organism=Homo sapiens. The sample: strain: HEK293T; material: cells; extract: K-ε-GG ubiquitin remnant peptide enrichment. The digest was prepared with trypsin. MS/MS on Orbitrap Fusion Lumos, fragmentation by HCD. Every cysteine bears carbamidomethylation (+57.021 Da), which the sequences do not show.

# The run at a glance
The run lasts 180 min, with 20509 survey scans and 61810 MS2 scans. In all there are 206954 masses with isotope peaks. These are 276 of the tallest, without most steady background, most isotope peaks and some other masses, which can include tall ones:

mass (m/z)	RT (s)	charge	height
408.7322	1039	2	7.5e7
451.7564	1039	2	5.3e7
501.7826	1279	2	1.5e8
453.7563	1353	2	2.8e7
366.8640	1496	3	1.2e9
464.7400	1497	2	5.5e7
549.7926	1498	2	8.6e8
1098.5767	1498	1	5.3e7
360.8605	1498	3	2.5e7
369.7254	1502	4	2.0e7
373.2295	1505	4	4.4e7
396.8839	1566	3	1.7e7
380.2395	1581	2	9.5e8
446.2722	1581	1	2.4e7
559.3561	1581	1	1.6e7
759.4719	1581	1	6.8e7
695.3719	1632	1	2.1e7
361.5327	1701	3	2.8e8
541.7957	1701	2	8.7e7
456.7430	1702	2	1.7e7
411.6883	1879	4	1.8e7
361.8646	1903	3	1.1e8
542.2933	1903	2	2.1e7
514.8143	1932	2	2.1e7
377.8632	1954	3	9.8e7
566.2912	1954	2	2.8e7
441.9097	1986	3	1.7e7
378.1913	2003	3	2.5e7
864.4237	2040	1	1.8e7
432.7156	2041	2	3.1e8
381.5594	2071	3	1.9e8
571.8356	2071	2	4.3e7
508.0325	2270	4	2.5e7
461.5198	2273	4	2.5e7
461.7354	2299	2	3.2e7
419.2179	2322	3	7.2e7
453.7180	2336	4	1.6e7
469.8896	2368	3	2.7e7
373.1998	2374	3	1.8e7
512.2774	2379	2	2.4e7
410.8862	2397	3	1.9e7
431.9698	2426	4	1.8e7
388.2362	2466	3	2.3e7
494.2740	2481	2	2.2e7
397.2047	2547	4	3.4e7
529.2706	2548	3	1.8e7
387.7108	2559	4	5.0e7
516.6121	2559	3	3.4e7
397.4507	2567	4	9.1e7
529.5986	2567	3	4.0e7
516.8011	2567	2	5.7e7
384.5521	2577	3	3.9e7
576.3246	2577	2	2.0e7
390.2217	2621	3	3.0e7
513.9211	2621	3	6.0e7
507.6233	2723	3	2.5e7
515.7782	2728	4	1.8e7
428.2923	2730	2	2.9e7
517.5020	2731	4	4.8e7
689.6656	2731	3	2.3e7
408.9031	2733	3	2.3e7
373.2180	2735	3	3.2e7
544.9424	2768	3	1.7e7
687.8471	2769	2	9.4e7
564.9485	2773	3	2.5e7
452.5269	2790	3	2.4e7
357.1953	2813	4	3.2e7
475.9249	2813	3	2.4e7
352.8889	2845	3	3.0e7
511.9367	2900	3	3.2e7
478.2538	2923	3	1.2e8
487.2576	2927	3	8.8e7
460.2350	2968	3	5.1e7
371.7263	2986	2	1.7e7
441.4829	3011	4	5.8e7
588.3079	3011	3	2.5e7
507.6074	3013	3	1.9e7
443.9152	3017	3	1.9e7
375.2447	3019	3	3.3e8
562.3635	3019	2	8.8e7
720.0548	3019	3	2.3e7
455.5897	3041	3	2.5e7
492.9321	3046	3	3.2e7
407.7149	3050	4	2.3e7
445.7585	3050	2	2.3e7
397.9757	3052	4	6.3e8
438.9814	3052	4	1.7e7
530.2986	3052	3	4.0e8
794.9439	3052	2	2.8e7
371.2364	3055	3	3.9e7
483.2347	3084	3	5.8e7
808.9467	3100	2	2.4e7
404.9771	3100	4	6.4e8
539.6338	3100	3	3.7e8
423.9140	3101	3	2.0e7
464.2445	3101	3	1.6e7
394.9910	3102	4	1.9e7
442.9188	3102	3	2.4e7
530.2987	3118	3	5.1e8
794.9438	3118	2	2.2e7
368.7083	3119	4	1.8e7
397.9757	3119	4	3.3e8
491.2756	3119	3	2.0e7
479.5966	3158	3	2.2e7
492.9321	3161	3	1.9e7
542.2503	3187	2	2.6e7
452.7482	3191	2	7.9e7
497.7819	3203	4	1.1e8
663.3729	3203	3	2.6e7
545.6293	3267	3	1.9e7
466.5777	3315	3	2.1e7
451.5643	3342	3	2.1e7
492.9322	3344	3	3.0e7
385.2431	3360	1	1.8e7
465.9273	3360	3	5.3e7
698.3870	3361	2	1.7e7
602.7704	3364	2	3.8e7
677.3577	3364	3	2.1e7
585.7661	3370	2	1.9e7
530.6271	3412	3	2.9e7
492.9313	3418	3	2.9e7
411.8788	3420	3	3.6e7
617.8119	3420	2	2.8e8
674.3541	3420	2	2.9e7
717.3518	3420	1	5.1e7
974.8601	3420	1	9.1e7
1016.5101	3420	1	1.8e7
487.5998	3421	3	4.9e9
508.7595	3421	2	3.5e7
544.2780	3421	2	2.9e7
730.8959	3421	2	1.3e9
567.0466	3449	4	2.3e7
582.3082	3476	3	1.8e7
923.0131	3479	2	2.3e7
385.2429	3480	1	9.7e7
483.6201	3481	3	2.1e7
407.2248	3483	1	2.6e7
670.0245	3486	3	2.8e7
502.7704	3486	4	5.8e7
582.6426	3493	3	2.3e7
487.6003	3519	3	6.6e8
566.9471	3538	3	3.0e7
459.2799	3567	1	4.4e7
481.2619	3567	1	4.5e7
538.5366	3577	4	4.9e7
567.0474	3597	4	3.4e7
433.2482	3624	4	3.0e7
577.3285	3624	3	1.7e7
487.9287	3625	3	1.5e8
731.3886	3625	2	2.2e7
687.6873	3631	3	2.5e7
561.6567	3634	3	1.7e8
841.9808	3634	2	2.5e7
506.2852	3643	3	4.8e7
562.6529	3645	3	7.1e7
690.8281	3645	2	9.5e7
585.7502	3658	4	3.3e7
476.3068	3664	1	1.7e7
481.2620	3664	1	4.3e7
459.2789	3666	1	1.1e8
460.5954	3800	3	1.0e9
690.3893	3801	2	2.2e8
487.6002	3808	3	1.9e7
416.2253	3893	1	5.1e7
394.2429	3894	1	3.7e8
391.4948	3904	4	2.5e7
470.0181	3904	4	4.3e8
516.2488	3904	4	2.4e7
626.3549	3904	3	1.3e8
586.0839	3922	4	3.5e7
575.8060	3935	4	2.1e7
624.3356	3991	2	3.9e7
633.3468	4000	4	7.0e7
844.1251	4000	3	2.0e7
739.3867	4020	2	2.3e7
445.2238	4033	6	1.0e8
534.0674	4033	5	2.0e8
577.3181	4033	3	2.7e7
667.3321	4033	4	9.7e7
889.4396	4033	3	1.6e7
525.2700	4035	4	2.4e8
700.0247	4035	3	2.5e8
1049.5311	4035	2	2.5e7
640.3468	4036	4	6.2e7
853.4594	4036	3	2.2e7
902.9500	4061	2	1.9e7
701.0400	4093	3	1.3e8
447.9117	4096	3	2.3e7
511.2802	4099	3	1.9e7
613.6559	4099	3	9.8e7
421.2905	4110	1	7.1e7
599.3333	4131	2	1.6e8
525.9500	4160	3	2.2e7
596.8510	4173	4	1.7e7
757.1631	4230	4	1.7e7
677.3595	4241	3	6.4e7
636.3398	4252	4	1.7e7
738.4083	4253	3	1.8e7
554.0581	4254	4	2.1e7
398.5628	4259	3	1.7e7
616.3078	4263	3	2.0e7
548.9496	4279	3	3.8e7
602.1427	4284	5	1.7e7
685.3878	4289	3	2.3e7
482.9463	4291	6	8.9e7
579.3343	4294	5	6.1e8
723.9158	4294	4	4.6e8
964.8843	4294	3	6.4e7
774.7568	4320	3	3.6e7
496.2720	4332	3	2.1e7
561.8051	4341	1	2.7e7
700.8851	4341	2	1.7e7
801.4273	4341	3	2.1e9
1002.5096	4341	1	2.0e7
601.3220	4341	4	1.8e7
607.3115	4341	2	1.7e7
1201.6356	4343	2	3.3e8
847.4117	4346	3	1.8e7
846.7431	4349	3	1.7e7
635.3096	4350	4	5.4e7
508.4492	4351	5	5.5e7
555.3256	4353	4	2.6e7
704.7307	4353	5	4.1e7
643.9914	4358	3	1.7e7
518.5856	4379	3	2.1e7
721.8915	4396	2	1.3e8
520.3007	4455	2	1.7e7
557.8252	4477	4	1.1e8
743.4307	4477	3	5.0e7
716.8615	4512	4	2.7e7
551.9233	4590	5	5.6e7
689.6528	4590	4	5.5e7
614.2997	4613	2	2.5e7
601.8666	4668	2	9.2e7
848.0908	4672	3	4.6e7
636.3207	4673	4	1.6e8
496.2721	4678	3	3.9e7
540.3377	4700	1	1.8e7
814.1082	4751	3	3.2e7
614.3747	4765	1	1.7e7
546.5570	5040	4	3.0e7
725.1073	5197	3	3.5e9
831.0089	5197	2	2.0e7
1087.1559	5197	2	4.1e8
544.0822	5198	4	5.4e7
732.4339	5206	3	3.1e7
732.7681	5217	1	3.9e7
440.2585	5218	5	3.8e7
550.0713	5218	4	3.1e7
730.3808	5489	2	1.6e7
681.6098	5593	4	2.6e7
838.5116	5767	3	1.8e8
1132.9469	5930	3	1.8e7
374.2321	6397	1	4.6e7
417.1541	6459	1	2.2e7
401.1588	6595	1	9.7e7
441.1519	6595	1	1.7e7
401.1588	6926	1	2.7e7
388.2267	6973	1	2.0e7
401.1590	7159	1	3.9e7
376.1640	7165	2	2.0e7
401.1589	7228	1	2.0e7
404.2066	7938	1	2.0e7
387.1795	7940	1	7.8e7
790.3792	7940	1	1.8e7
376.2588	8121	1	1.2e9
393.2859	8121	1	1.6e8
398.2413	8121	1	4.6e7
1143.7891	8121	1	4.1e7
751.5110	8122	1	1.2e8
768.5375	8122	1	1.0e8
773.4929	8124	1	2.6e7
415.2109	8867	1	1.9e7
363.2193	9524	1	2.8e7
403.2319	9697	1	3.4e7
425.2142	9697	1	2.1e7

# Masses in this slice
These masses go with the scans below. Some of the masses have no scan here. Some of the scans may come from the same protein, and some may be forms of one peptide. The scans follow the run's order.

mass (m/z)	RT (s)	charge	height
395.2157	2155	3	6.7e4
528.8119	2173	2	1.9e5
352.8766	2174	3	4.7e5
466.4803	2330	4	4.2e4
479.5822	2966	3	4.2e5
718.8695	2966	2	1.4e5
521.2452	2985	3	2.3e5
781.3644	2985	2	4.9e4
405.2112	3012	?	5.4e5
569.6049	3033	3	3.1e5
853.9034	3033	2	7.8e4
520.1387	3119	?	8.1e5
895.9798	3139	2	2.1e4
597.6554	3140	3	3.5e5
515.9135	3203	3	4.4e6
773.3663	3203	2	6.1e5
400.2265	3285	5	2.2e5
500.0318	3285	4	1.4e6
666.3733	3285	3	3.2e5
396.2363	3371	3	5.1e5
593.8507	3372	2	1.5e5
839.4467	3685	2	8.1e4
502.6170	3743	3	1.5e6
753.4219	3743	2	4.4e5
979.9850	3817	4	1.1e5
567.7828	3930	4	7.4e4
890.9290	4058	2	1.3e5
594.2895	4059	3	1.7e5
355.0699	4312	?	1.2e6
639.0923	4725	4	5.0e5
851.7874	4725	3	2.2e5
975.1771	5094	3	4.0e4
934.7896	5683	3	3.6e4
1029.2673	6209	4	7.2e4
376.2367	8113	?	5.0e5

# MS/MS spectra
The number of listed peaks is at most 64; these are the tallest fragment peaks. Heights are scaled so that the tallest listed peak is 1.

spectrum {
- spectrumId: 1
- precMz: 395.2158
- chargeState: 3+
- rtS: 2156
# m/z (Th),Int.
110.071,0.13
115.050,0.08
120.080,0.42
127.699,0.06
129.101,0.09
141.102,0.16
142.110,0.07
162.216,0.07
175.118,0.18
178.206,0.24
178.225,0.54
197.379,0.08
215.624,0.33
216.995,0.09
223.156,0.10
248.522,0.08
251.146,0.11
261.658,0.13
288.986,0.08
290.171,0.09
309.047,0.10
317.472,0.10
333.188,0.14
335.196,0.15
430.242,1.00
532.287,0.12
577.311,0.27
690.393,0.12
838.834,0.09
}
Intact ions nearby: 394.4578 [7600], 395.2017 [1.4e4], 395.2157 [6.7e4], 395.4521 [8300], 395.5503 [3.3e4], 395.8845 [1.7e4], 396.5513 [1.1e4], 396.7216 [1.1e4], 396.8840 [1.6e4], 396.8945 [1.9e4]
Assignment: NK[GG]HIFPASR (0.99)
From: Protein FAM50A (FAM50A, Q14320) (or a close relative)
Peak annotations: 110.071 is imm H, 120.080 is imm F, 175.118 is y1, 215.624 is y4++, 333.188 is y3, 430.242 is y4, 577.311 is y5, 690.393 is y6

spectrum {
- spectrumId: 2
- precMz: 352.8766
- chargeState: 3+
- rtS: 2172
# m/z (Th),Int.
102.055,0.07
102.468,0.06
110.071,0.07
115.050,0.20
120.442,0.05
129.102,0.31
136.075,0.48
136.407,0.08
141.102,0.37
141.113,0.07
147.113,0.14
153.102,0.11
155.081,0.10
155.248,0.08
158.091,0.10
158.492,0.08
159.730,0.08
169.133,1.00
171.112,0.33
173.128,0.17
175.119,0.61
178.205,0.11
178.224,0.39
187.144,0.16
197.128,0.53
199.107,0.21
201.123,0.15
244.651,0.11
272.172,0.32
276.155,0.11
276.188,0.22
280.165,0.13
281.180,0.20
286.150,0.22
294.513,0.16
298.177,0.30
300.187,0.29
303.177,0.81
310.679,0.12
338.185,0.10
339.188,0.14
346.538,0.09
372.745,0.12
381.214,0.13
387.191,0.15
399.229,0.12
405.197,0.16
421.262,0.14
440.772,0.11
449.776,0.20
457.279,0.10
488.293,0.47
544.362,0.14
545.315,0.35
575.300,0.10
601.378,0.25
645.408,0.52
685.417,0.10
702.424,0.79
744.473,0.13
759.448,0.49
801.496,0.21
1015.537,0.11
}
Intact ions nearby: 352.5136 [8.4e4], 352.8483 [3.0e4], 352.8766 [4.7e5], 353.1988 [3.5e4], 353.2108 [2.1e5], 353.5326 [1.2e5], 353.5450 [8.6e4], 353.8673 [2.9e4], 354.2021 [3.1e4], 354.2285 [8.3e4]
Assignment: TPVTLK[GG]QR (0.99)
From: Lamina-associated polypeptide 2, isoforms beta/gamma (TMPO, P42167)
Peak annotations: 158.091 is y1-NH3, 171.112 is a2, 175.119 is y1, 199.107 is b2, 280.165 is b3-H2O, 286.150 is y2-NH3, 298.177 is b3, 303.177 is y2, 381.214 is b4-H2O, 399.229 is b4, 457.279 is internal-TLK[GG], 545.315 is y3, 759.448 is y5

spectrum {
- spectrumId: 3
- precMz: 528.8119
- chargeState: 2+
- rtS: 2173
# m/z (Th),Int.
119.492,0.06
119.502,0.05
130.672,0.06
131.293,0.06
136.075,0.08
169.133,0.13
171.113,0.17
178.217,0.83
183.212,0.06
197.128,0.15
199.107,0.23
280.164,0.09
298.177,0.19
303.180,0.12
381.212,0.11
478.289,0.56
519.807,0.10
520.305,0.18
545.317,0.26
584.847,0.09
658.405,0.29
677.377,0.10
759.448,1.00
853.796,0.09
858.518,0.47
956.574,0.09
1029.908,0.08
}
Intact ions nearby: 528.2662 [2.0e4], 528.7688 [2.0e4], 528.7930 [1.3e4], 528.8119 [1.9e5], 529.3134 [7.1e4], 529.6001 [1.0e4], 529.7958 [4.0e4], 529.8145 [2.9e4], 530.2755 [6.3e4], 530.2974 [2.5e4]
Same neutral mass as scan 2, in a different charge state and at about the same time. The peaks in common include that scan's b2, b3, y2, y3 and y5.
Assignment: TPVTLK[GG]QR (0.99)
From: Lamina-associated polypeptide 2, isoforms beta/gamma (TMPO, P42167)
Peak annotations: 169.133 is internal-PV-CO, 171.113 is a2, 197.128 is internal-PV, 199.107 is b2, 280.164 is b3-H2O, 298.177 is b3, 303.180 is y2, 381.212 is b4-H2O, 478.289 is y7++, 519.807 is precursor-H2O++, 520.305 is precursor-NH3++, 545.317 is y3, 658.405 is y4, 759.448 is y5, 858.518 is y6

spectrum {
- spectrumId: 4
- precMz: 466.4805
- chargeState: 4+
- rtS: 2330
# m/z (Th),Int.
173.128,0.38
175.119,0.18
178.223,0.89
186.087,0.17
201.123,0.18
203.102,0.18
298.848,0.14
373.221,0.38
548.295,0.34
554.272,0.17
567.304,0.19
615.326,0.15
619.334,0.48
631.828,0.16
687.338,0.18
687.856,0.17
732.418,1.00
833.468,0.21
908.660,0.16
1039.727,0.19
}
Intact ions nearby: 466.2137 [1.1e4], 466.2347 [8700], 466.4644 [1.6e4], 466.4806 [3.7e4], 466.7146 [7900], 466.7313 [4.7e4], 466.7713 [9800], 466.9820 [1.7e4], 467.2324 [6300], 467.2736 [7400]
Assignment: GQQSAEEENFK[GG]KPTR (0.50); alternatively GQQSAEEENFKK[GG]PTR (0.40)
Same sequence; the site is what is uncertain.
From: Mortality factor 4-like protein 2 (MORF4L2, Q15014)
Peak annotations under the best match: 175.119 is y1, 186.087 is b2, 373.221 is y3, 567.304 is y8++, 631.828 is y9++, 687.338 is y10-H2O++

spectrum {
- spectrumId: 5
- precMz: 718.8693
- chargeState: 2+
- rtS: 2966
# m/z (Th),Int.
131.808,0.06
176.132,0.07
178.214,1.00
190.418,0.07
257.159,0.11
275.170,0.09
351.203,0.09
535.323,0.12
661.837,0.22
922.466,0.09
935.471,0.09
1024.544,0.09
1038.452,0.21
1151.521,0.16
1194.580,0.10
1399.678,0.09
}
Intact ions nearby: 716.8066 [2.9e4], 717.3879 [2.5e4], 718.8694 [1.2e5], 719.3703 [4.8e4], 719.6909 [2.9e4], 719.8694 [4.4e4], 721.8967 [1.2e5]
Assignment: K[GG]GNTMQQFLQK (0.90)
From: Protein FAM50A (FAM50A, Q14320)
Peak annotations: 257.159 is y2-H2O, 275.170 is y2, 535.323 is y4, 922.466 is y7, 1194.580 is y10

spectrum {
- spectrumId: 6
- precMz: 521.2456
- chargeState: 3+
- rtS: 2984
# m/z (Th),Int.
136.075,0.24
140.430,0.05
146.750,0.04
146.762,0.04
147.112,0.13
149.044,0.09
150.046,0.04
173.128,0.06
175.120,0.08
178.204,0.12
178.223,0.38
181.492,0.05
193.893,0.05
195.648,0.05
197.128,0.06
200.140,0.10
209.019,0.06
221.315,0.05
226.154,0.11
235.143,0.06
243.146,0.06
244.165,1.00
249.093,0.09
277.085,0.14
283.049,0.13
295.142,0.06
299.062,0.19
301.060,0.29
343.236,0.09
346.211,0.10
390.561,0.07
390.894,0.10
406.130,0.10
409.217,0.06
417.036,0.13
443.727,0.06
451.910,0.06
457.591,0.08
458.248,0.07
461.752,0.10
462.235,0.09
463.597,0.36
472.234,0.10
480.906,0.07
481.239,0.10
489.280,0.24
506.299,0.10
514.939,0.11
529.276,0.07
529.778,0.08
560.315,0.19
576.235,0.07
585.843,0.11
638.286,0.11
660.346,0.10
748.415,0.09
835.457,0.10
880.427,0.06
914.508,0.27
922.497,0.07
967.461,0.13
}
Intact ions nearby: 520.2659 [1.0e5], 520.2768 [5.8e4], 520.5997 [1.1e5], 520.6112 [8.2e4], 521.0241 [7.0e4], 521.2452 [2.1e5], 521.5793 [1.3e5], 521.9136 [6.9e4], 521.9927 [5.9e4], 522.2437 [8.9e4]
Assignment: M[Oxidation]EESFSSK[GG]YVPK (0.99)
From: Lamina-associated polypeptide 2, isoforms beta/gamma (TMPO, P42167)
Peak annotations: 136.075 is imm Y, 147.112 is y1, 226.154 is y2-H2O, 244.165 is y2, 249.093 is a2, 277.085 is b2, 343.236 is y3, 406.130 is b3, 461.752 is y7++, 472.234 is y11+++, 489.280 is y4-NH3, 506.299 is y4, 835.457 is y6, 922.497 is y7

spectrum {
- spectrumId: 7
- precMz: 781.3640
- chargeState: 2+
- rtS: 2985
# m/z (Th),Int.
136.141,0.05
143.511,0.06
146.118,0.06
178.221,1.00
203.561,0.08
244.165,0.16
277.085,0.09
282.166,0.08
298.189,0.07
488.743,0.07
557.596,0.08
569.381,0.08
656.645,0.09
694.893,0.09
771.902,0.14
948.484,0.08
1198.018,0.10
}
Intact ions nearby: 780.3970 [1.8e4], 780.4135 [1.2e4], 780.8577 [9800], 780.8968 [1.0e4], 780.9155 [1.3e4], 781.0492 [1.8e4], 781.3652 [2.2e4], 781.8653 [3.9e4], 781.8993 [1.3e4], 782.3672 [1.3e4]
Assignment: M[Oxidation]EESFSSK[GG]YVPK (0.60)
From: Lamina-associated polypeptide 2, isoforms beta/gamma (TMPO, P42167), if the peptide is right
Peak annotations: 244.165 is y2, 277.085 is b2

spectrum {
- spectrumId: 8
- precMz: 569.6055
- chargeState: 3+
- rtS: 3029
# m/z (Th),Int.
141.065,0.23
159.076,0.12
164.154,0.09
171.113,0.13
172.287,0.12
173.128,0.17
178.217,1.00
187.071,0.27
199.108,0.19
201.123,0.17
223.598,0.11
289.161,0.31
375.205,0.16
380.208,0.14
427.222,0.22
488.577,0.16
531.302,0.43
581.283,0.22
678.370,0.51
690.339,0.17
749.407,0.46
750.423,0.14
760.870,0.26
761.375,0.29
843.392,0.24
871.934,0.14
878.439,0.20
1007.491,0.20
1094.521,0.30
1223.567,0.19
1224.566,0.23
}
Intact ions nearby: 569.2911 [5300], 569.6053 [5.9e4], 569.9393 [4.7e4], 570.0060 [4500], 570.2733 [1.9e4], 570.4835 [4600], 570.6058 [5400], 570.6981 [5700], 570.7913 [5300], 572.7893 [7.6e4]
Assignment: ADPTVESEEAFK[GG]NR (0.99)
From: Mortality factor 4-like protein 2 (MORF4L2, Q15014)
Peak annotations: 159.076 is a2, 171.113 is internal-PT-CO, 173.128 is internal-TV-CO, 187.071 is b2, 199.108 is internal-PT, 201.123 is internal-TV, 289.161 is y2, 375.205 is y5++, 427.222 is internal-PTVE, 531.302 is y3, 678.370 is y4, 749.407 is y5, 760.870 is y12++, 761.375 is y12++ 13C, 878.439 is y6, 1007.491 is y7, 1094.521 is y8, 1223.567 is y9, 1224.566 is y9 13C

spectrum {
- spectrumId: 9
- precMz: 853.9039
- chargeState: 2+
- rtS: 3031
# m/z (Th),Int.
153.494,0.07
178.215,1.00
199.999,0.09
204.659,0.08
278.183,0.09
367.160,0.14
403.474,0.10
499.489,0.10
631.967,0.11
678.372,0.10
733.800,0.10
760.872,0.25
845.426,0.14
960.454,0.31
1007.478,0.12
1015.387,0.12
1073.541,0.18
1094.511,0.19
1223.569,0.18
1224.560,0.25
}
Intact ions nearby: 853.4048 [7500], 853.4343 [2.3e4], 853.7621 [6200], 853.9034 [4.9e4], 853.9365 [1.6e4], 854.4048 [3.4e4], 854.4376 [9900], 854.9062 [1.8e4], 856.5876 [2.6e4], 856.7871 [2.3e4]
The same neutral mass as scan 8, in a different charge state and at about the same time. Shared peaks include scan 8's y4, y7, y8, y9 and y12++.
Assignment: ADPTVESEEAFK[GG]NR (0.90)
From: Mortality factor 4-like protein 2 (MORF4L2, Q15014)
Peak annotations: 367.160 is b4-H2O, 678.372 is y4, 760.872 is y12++, 1007.478 is y7, 1094.511 is y8, 1223.569 is y9

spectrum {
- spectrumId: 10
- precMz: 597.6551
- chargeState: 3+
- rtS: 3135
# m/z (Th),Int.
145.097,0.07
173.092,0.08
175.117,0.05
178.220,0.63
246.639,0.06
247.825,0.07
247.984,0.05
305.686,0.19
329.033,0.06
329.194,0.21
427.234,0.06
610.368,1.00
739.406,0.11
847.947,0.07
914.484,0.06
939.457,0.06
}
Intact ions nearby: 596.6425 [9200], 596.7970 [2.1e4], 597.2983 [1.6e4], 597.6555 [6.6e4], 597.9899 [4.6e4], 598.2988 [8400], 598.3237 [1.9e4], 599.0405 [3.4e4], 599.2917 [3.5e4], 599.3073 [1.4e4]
Assignment: TAGPQQK[GG]NLEPALPGR (0.90)
From: Mortality factor 4-like protein 2 (MORF4L2, Q15014)
Peak annotations: 145.097 is a2, 173.092 is b2, 175.117 is y1, 305.686 is y6++, 329.194 is y3, 610.368 is y6, 739.406 is y7, 939.457 is b8

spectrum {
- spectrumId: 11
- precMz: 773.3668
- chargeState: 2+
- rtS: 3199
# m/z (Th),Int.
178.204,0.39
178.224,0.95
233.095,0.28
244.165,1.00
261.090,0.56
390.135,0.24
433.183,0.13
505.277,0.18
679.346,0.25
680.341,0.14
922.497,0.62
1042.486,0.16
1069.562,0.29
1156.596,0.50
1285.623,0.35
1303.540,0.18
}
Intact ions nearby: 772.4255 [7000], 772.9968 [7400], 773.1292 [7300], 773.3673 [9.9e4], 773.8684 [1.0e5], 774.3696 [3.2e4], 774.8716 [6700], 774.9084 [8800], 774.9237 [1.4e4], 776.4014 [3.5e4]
Relative to scan 6, the neutral mass is about 16.00 Da lighter. Recurring here: scan 6's y2 and y7. Moved by the same mass: scan 6's b2 to 261.090, b3 to 390.135.
Assignment: MEESFSSK[GG]YVPK (0.90)
From: Lamina-associated polypeptide 2, isoforms beta/gamma (TMPO, P42167)
Peak annotations: 233.095 is a2, 244.165 is y2, 261.090 is b2, 390.135 is b3, 505.277 is internal-K[GG]YV, 922.497 is y7, 1069.562 is y8, 1156.596 is y9

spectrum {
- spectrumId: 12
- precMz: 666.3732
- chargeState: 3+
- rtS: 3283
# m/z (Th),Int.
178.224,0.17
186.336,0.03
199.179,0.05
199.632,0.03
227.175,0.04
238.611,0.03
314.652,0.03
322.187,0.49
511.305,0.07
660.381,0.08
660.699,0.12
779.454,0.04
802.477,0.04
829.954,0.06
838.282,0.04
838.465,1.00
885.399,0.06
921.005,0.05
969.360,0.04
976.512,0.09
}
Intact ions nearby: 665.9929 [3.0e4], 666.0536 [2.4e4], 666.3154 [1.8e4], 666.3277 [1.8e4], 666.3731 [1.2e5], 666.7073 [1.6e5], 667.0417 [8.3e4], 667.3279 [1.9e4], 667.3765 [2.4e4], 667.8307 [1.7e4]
Assignment: RPIK[GG]GAAGRPLELSDFR (0.60)
From: Lamina-associated polypeptide 2, isoforms beta/gamma (TMPO, P42167), if the peptide is right
Peak annotations: 322.187 is y2, 511.305 is b9++, 660.699 is precursor-NH3+++, 829.954 is b15-NH3++, 838.465 is b15++, 921.005 is y16++, 976.512 is y8

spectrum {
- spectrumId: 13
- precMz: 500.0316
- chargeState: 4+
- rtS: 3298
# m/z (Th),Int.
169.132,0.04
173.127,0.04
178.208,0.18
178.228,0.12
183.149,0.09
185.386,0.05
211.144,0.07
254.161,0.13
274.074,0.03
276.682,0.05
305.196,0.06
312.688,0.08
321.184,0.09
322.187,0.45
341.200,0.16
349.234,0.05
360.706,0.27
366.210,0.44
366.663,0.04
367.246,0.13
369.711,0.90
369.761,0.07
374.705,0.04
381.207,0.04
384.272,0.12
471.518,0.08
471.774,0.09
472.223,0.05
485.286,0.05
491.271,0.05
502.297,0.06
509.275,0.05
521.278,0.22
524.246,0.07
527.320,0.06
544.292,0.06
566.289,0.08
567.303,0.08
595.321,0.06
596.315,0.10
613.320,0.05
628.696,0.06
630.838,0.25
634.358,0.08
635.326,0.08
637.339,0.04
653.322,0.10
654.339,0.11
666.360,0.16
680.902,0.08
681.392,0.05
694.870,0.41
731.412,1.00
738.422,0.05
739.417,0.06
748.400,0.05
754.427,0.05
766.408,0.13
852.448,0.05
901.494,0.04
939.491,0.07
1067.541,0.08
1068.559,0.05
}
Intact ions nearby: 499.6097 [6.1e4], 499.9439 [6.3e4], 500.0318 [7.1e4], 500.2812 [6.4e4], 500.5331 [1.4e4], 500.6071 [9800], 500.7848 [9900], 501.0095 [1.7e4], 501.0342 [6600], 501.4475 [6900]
Assignment: RPIK[GG]GAAGRPLELSDFR (0.99)
From: Lamina-associated polypeptide 2, isoforms beta/gamma (TMPO, P42167)
Peak annotations: 254.161 is b2, 305.196 is b4++, 322.187 is y2, 341.200 is b9+++, 349.234 is b3-H2O, 360.706 is b6-NH3++, 367.246 is b3, 502.297 is b9-H2O++, 524.246 is y4, 544.292 is y14+++, 595.321 is y10++, 630.838 is y11++, 637.339 is y5, 666.360 is y12++, 680.902 is b12++, 694.870 is y13++

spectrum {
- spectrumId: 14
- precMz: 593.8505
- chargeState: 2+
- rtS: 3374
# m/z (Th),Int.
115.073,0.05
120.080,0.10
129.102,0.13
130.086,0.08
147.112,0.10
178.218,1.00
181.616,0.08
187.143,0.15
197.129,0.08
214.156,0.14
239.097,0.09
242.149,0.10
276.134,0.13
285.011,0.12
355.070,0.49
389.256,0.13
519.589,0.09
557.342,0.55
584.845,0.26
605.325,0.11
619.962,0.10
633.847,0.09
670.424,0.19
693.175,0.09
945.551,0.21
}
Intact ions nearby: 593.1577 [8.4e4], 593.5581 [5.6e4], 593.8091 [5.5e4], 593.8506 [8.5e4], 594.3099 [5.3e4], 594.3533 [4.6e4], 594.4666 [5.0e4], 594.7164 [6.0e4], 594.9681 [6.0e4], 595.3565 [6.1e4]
Assignment: QLFQLPAK[GG]K (0.99)
From: Mortality factor 4-like protein 2 (MORF4L2, Q15014)
Peak annotations: 120.080 is imm F, 129.102 is y1-H2O, 130.086 is y1-NH3, 147.112 is y1, 214.156 is a2, 242.149 is b2, 389.256 is y2, 557.342 is y4, 584.845 is precursor-H2O++, 670.424 is y5, 945.551 is y7

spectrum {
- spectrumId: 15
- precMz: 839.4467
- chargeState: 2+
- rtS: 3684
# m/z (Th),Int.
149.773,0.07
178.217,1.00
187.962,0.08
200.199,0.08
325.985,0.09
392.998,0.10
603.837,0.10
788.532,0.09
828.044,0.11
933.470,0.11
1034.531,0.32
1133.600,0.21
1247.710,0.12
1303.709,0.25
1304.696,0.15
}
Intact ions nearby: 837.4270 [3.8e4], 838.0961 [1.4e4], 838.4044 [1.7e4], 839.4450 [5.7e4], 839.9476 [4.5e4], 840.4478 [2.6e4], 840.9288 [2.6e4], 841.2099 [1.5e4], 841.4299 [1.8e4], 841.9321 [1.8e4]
Assignment: SSTVGLVTLNDMK[GG]AK (0.80); alternatively SSTVGLVTLNDMKAK[GG] (0.10)
Same sequence; the site is what is uncertain.
From: Protein FAM50A (FAM50A, Q14320)
Peak annotations under the best match: 933.470 is y7, 1034.531 is y8, 1133.600 is y9, 1303.709 is y11

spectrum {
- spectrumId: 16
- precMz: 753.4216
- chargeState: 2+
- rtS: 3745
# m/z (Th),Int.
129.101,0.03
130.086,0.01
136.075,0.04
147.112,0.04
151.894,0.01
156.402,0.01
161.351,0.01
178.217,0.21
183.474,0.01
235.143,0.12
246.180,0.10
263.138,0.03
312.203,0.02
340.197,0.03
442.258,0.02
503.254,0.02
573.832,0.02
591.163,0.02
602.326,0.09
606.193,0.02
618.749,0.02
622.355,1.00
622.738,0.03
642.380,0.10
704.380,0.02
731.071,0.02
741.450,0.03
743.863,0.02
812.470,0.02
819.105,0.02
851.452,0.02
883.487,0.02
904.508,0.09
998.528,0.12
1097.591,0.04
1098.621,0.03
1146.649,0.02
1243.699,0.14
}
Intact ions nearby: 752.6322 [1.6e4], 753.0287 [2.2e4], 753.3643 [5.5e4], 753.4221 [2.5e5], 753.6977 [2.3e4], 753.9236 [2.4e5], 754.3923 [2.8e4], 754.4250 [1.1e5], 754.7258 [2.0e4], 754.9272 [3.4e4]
Assignment: YVPK[GG]YVPLADVK (0.99)
From: Lamina-associated polypeptide 2, isoforms beta/gamma (TMPO, P42167)
Peak annotations: 129.101 is y1-H2O, 130.086 is y1-NH3, 136.075 is imm Y, 147.112 is y1, 235.143 is a2, 246.180 is y2, 263.138 is b2, 312.203 is internal-PK[GG]-CO, 340.197 is internal-PK[GG], 573.832 is y9++, 602.326 is b4, 622.355 is y10++, 642.380 is y6, 741.450 is y7, 904.508 is y8, 1146.649 is y9, 1243.699 is y10

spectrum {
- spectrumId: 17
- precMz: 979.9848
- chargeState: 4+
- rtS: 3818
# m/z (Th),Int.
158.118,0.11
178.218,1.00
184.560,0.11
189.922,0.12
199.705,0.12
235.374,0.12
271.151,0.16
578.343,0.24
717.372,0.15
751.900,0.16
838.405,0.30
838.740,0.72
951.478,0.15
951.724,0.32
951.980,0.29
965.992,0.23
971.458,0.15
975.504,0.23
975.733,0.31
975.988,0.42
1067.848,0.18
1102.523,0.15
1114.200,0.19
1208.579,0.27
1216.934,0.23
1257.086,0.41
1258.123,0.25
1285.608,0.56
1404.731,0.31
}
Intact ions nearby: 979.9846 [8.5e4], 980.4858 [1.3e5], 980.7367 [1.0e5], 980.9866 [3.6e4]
Assignment: NRPPLPAGTNSK[GG]GPPDFSSDEEREPTPVLGSGAAAAGR (0.60)
From: Lamina-associated polypeptide 2, isoforms beta/gamma (TMPO, P42167), if the peptide is right
Peak annotations: 271.151 is b2, 578.343 is b5, 717.372 is y9, 838.405 is y25+++, 838.740 is y25+++ 13C, 951.478 is y37++++, 951.724 is y37++++ 13C, 951.980 is y37++++ 13C2, 965.992 is b18-NH3++, 975.733 is precursor-NH3++++, 975.988 is precursor-NH3++++ 13C, 1102.523 is y22++, 1208.579 is y24++, 1257.086 is y25++, 1285.608 is y26++, 1404.731 is b13

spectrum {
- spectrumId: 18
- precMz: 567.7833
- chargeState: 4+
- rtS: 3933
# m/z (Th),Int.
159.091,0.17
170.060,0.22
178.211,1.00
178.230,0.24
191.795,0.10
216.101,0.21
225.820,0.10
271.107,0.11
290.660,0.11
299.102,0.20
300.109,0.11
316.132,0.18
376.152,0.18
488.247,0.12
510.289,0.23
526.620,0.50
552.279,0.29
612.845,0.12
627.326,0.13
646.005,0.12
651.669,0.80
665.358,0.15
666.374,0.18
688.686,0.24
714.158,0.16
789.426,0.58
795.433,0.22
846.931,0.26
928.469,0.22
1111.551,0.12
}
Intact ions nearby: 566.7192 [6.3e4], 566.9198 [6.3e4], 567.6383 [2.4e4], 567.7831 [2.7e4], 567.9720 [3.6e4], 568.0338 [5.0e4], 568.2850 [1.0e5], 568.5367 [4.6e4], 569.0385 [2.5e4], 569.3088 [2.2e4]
Assignment: WEPYDPEKK[GG]WDKYTIR (0.55); alternatively WEPYDPEK[GG]KWDKYTIR (0.30); alternatively WEPYDPEKKWDK[GG]YTIR (0.05)
Same sequence; the site is what is uncertain.
From: Protein FAM50A (FAM50A, Q14320)
Peak annotations under the best match: 159.091 is imm W, 316.132 is b2, 376.152 is internal-PYD, 526.620 is y11+++, 651.669 is y14+++, 789.426 is y11++, 795.433 is y6, 846.931 is y12++, 928.469 is y13++

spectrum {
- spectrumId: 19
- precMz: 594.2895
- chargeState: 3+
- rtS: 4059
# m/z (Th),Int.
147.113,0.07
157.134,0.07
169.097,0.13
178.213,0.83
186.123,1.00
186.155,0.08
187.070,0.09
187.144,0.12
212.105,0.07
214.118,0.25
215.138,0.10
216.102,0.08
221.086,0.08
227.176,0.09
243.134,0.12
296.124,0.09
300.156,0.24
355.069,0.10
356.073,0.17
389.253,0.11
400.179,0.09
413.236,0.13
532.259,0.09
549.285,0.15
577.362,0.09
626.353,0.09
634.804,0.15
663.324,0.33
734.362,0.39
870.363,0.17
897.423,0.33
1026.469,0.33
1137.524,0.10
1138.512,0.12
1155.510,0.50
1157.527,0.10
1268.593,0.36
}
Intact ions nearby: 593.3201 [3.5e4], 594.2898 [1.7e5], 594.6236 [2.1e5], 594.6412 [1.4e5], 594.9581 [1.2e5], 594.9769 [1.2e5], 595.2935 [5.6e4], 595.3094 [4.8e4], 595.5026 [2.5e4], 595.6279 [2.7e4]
Assignment: NVDAILEEYANCK[GG]K (0.98)
From: Mortality factor 4-like protein 2 (MORF4L2, Q15014)
Peak annotations: 147.113 is y1, 186.123 is a2, 187.070 is internal-DA, 214.118 is b2, 215.138 is internal-LE-CO, 227.176 is internal-IL, 243.134 is internal-LE, 300.156 is internal-DAI, 389.253 is y2, 400.179 is b4, 413.236 is internal-DAIL, 532.259 is y3-NH3, 549.285 is y3, 626.353 is b6, 634.804 is y9++, 663.324 is y4, 734.362 is y5, 897.423 is y6, 1026.469 is y7, 1155.510 is y8, 1268.593 is y9

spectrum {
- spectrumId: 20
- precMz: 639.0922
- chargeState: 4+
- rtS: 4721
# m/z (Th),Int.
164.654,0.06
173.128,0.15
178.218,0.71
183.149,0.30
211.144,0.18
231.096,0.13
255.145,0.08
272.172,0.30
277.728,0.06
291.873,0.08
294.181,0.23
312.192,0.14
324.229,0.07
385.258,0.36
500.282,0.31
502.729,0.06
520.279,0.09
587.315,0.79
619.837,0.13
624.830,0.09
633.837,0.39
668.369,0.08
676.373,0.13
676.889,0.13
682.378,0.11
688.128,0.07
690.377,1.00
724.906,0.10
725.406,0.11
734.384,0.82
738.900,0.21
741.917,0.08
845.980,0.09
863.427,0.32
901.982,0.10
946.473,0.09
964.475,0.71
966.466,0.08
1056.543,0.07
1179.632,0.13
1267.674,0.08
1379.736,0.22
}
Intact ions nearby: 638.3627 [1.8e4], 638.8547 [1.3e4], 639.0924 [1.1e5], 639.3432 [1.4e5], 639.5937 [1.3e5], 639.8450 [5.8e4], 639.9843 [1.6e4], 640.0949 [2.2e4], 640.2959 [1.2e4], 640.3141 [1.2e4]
Assignment: VTGNFK[GG]HASPILPITEFSDIPR (0.90)
From: Lamina-associated polypeptide 2, isoforms beta/gamma (TMPO, P42167)
Peak annotations: 173.128 is a2, 183.149 is internal-PI-CO, 211.144 is internal-PI, 231.096 is internal-TE, 255.145 is y2-NH3, 272.172 is y2, 294.181 is internal-PIT-H2O, 312.192 is internal-PIT, 324.229 is internal-PIL, 385.258 is y3, 500.282 is y4, 587.315 is y5, 624.830 is b11-H2O++, 633.837 is b11++, 690.377 is b12++, 734.384 is y6, 738.900 is b13++, 863.427 is y7, 901.982 is b16-NH3++, 946.473 is y8-H2O, 964.475 is y8, 1379.736 is b12

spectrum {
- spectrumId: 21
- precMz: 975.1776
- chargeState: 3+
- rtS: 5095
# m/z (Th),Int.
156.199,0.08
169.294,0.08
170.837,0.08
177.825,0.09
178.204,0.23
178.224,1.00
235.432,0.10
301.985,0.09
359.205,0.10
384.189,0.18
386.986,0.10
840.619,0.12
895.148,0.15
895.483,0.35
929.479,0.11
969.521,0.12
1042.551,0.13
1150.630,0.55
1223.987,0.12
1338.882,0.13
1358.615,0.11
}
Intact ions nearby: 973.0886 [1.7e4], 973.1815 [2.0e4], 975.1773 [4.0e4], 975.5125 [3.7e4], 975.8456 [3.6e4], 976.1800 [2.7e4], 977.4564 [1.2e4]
Assignment: unknown

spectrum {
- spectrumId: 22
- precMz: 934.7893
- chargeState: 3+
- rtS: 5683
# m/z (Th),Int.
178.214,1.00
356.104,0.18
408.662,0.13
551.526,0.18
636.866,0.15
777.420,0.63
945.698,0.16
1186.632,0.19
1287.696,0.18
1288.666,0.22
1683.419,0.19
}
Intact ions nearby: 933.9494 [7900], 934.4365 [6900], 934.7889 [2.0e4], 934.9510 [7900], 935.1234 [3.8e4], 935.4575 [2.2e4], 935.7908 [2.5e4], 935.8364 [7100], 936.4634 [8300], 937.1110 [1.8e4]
Assignment: QEDK[GG]DDLDVTELTNEDLLDQLVK (0.60)
From: Lamina-associated polypeptide 2, isoforms beta/gamma (TMPO, P42167), if the peptide is right
Peak annotations: 356.104 is b3-NH3, 1186.632 is y10, 1287.696 is y11

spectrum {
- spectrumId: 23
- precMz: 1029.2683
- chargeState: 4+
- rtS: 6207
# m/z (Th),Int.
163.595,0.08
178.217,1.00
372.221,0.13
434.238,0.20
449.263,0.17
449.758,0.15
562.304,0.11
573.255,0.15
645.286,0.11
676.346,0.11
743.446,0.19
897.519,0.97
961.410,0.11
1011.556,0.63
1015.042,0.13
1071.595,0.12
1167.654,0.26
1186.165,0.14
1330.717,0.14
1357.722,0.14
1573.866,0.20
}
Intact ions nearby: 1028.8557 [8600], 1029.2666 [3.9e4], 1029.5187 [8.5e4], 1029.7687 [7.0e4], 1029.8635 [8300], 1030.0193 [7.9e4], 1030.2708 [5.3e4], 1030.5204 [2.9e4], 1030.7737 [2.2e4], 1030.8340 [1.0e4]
Assignment: QEDKDDLDVTELTNEDLLDQLVK[GG]YGVNPGPIVGTTR (0.35); alternatively QEDK[GG]DDLDVTELTNEDLLDQLVKYGVNPGPIVGTTR (0.25)
Same sequence; the site is what is uncertain.
From: Lamina-associated polypeptide 2, isoforms beta/gamma (TMPO, P42167), if the peptide is right
Peak annotations under the best match: 434.238 is y4, 449.263 is y9++, 562.304 is internal-VK[GG]YG, 743.446 is y7, 897.519 is y9, 1011.556 is y10, 1167.654 is y12, 1330.717 is y13

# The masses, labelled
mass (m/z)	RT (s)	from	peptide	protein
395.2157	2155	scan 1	NK[GG]HIFPASR	FAM50A (or a close relative)
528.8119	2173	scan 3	TPVTLK[GG]QR	TMPO
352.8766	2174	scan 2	TPVTLK[GG]QR	TMPO
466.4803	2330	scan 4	GQQSAEEENFK[GG]KPTR (site uncertain)	MORF4L2
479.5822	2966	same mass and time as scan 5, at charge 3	K[GG]GNTMQQFLQK	FAM50A
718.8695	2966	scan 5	K[GG]GNTMQQFLQK	FAM50A
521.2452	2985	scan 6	M[Oxidation]EESFSSK[GG]YVPK	TMPO
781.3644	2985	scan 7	M[Oxidation]EESFSSK[GG]YVPK (uncertain)	TMPO, if the peptide is right
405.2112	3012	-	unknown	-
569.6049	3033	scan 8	ADPTVESEEAFK[GG]NR	MORF4L2
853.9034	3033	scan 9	ADPTVESEEAFK[GG]NR	MORF4L2
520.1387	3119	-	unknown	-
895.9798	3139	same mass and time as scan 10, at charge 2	TAGPQQK[GG]NLEPALPGR	MORF4L2
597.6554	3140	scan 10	TAGPQQK[GG]NLEPALPGR	MORF4L2
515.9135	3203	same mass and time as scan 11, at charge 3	MEESFSSK[GG]YVPK	TMPO
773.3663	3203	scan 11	MEESFSSK[GG]YVPK	TMPO
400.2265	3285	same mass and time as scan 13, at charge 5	RPIK[GG]GAAGRPLELSDFR	TMPO
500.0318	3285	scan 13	RPIK[GG]GAAGRPLELSDFR	TMPO
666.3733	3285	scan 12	RPIK[GG]GAAGRPLELSDFR (uncertain)	TMPO, if the peptide is right
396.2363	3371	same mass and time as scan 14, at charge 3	QLFQLPAK[GG]K	MORF4L2
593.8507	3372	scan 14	QLFQLPAK[GG]K	MORF4L2
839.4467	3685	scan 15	SSTVGLVTLNDMK[GG]AK (site uncertain)	FAM50A
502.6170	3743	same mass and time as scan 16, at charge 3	YVPK[GG]YVPLADVK	TMPO
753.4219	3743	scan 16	YVPK[GG]YVPLADVK	TMPO
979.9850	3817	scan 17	NRPPLPAGTNSK[GG]GPPDFSSDEEREPTPVLGSGAAAAGR (uncertain)	TMPO, if the peptide is right
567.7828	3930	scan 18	WEPYDPEKK[GG]WDKYTIR (site uncertain)	FAM50A
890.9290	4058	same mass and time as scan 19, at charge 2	NVDAILEEYANCK[GG]K	MORF4L2
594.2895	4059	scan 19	NVDAILEEYANCK[GG]K	MORF4L2
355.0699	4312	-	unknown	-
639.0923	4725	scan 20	VTGNFK[GG]HASPILPITEFSDIPR	TMPO
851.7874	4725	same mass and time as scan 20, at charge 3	VTGNFK[GG]HASPILPITEFSDIPR	TMPO
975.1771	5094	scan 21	unknown	-
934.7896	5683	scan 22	QEDK[GG]DDLDVTELTNEDLLDQLVK (uncertain)	TMPO, if the peptide is right
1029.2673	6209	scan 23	QEDKDDLDVTELTNEDLLDQLVK[GG]YGVNPGPIVGTTR (only a guess)	TMPO, if the peptide is right
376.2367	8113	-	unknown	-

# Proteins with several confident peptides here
- Scans 1, 5, 15 and 18: 4 peptides of Protein FAM50A (FAM50A, Q14320). These scans cover residues 62-76, 219-229 and 315-339 of its 339 residues. 1 of the peptides could also come from a close relative.
- Scans 2, 3, 6, 11, 13, 16 and 20: 5 peptides of Lamina-associated polypeptide 2, isoforms beta/gamma (TMPO, P42167). These scans cover residues 208-215, 298-319 and 365-401 of its 454 residues. Scans 7, 12, 17, 22 and 23 may belong here too.
- Scans 4, 8, 9, 10, 14 and 19: 5 peptides of Mortality factor 4-like protein 2 (MORF4L2, Q15014). These scans cover residues 12-26, 43-58, 105-118 and 145-167 of its 288 residues.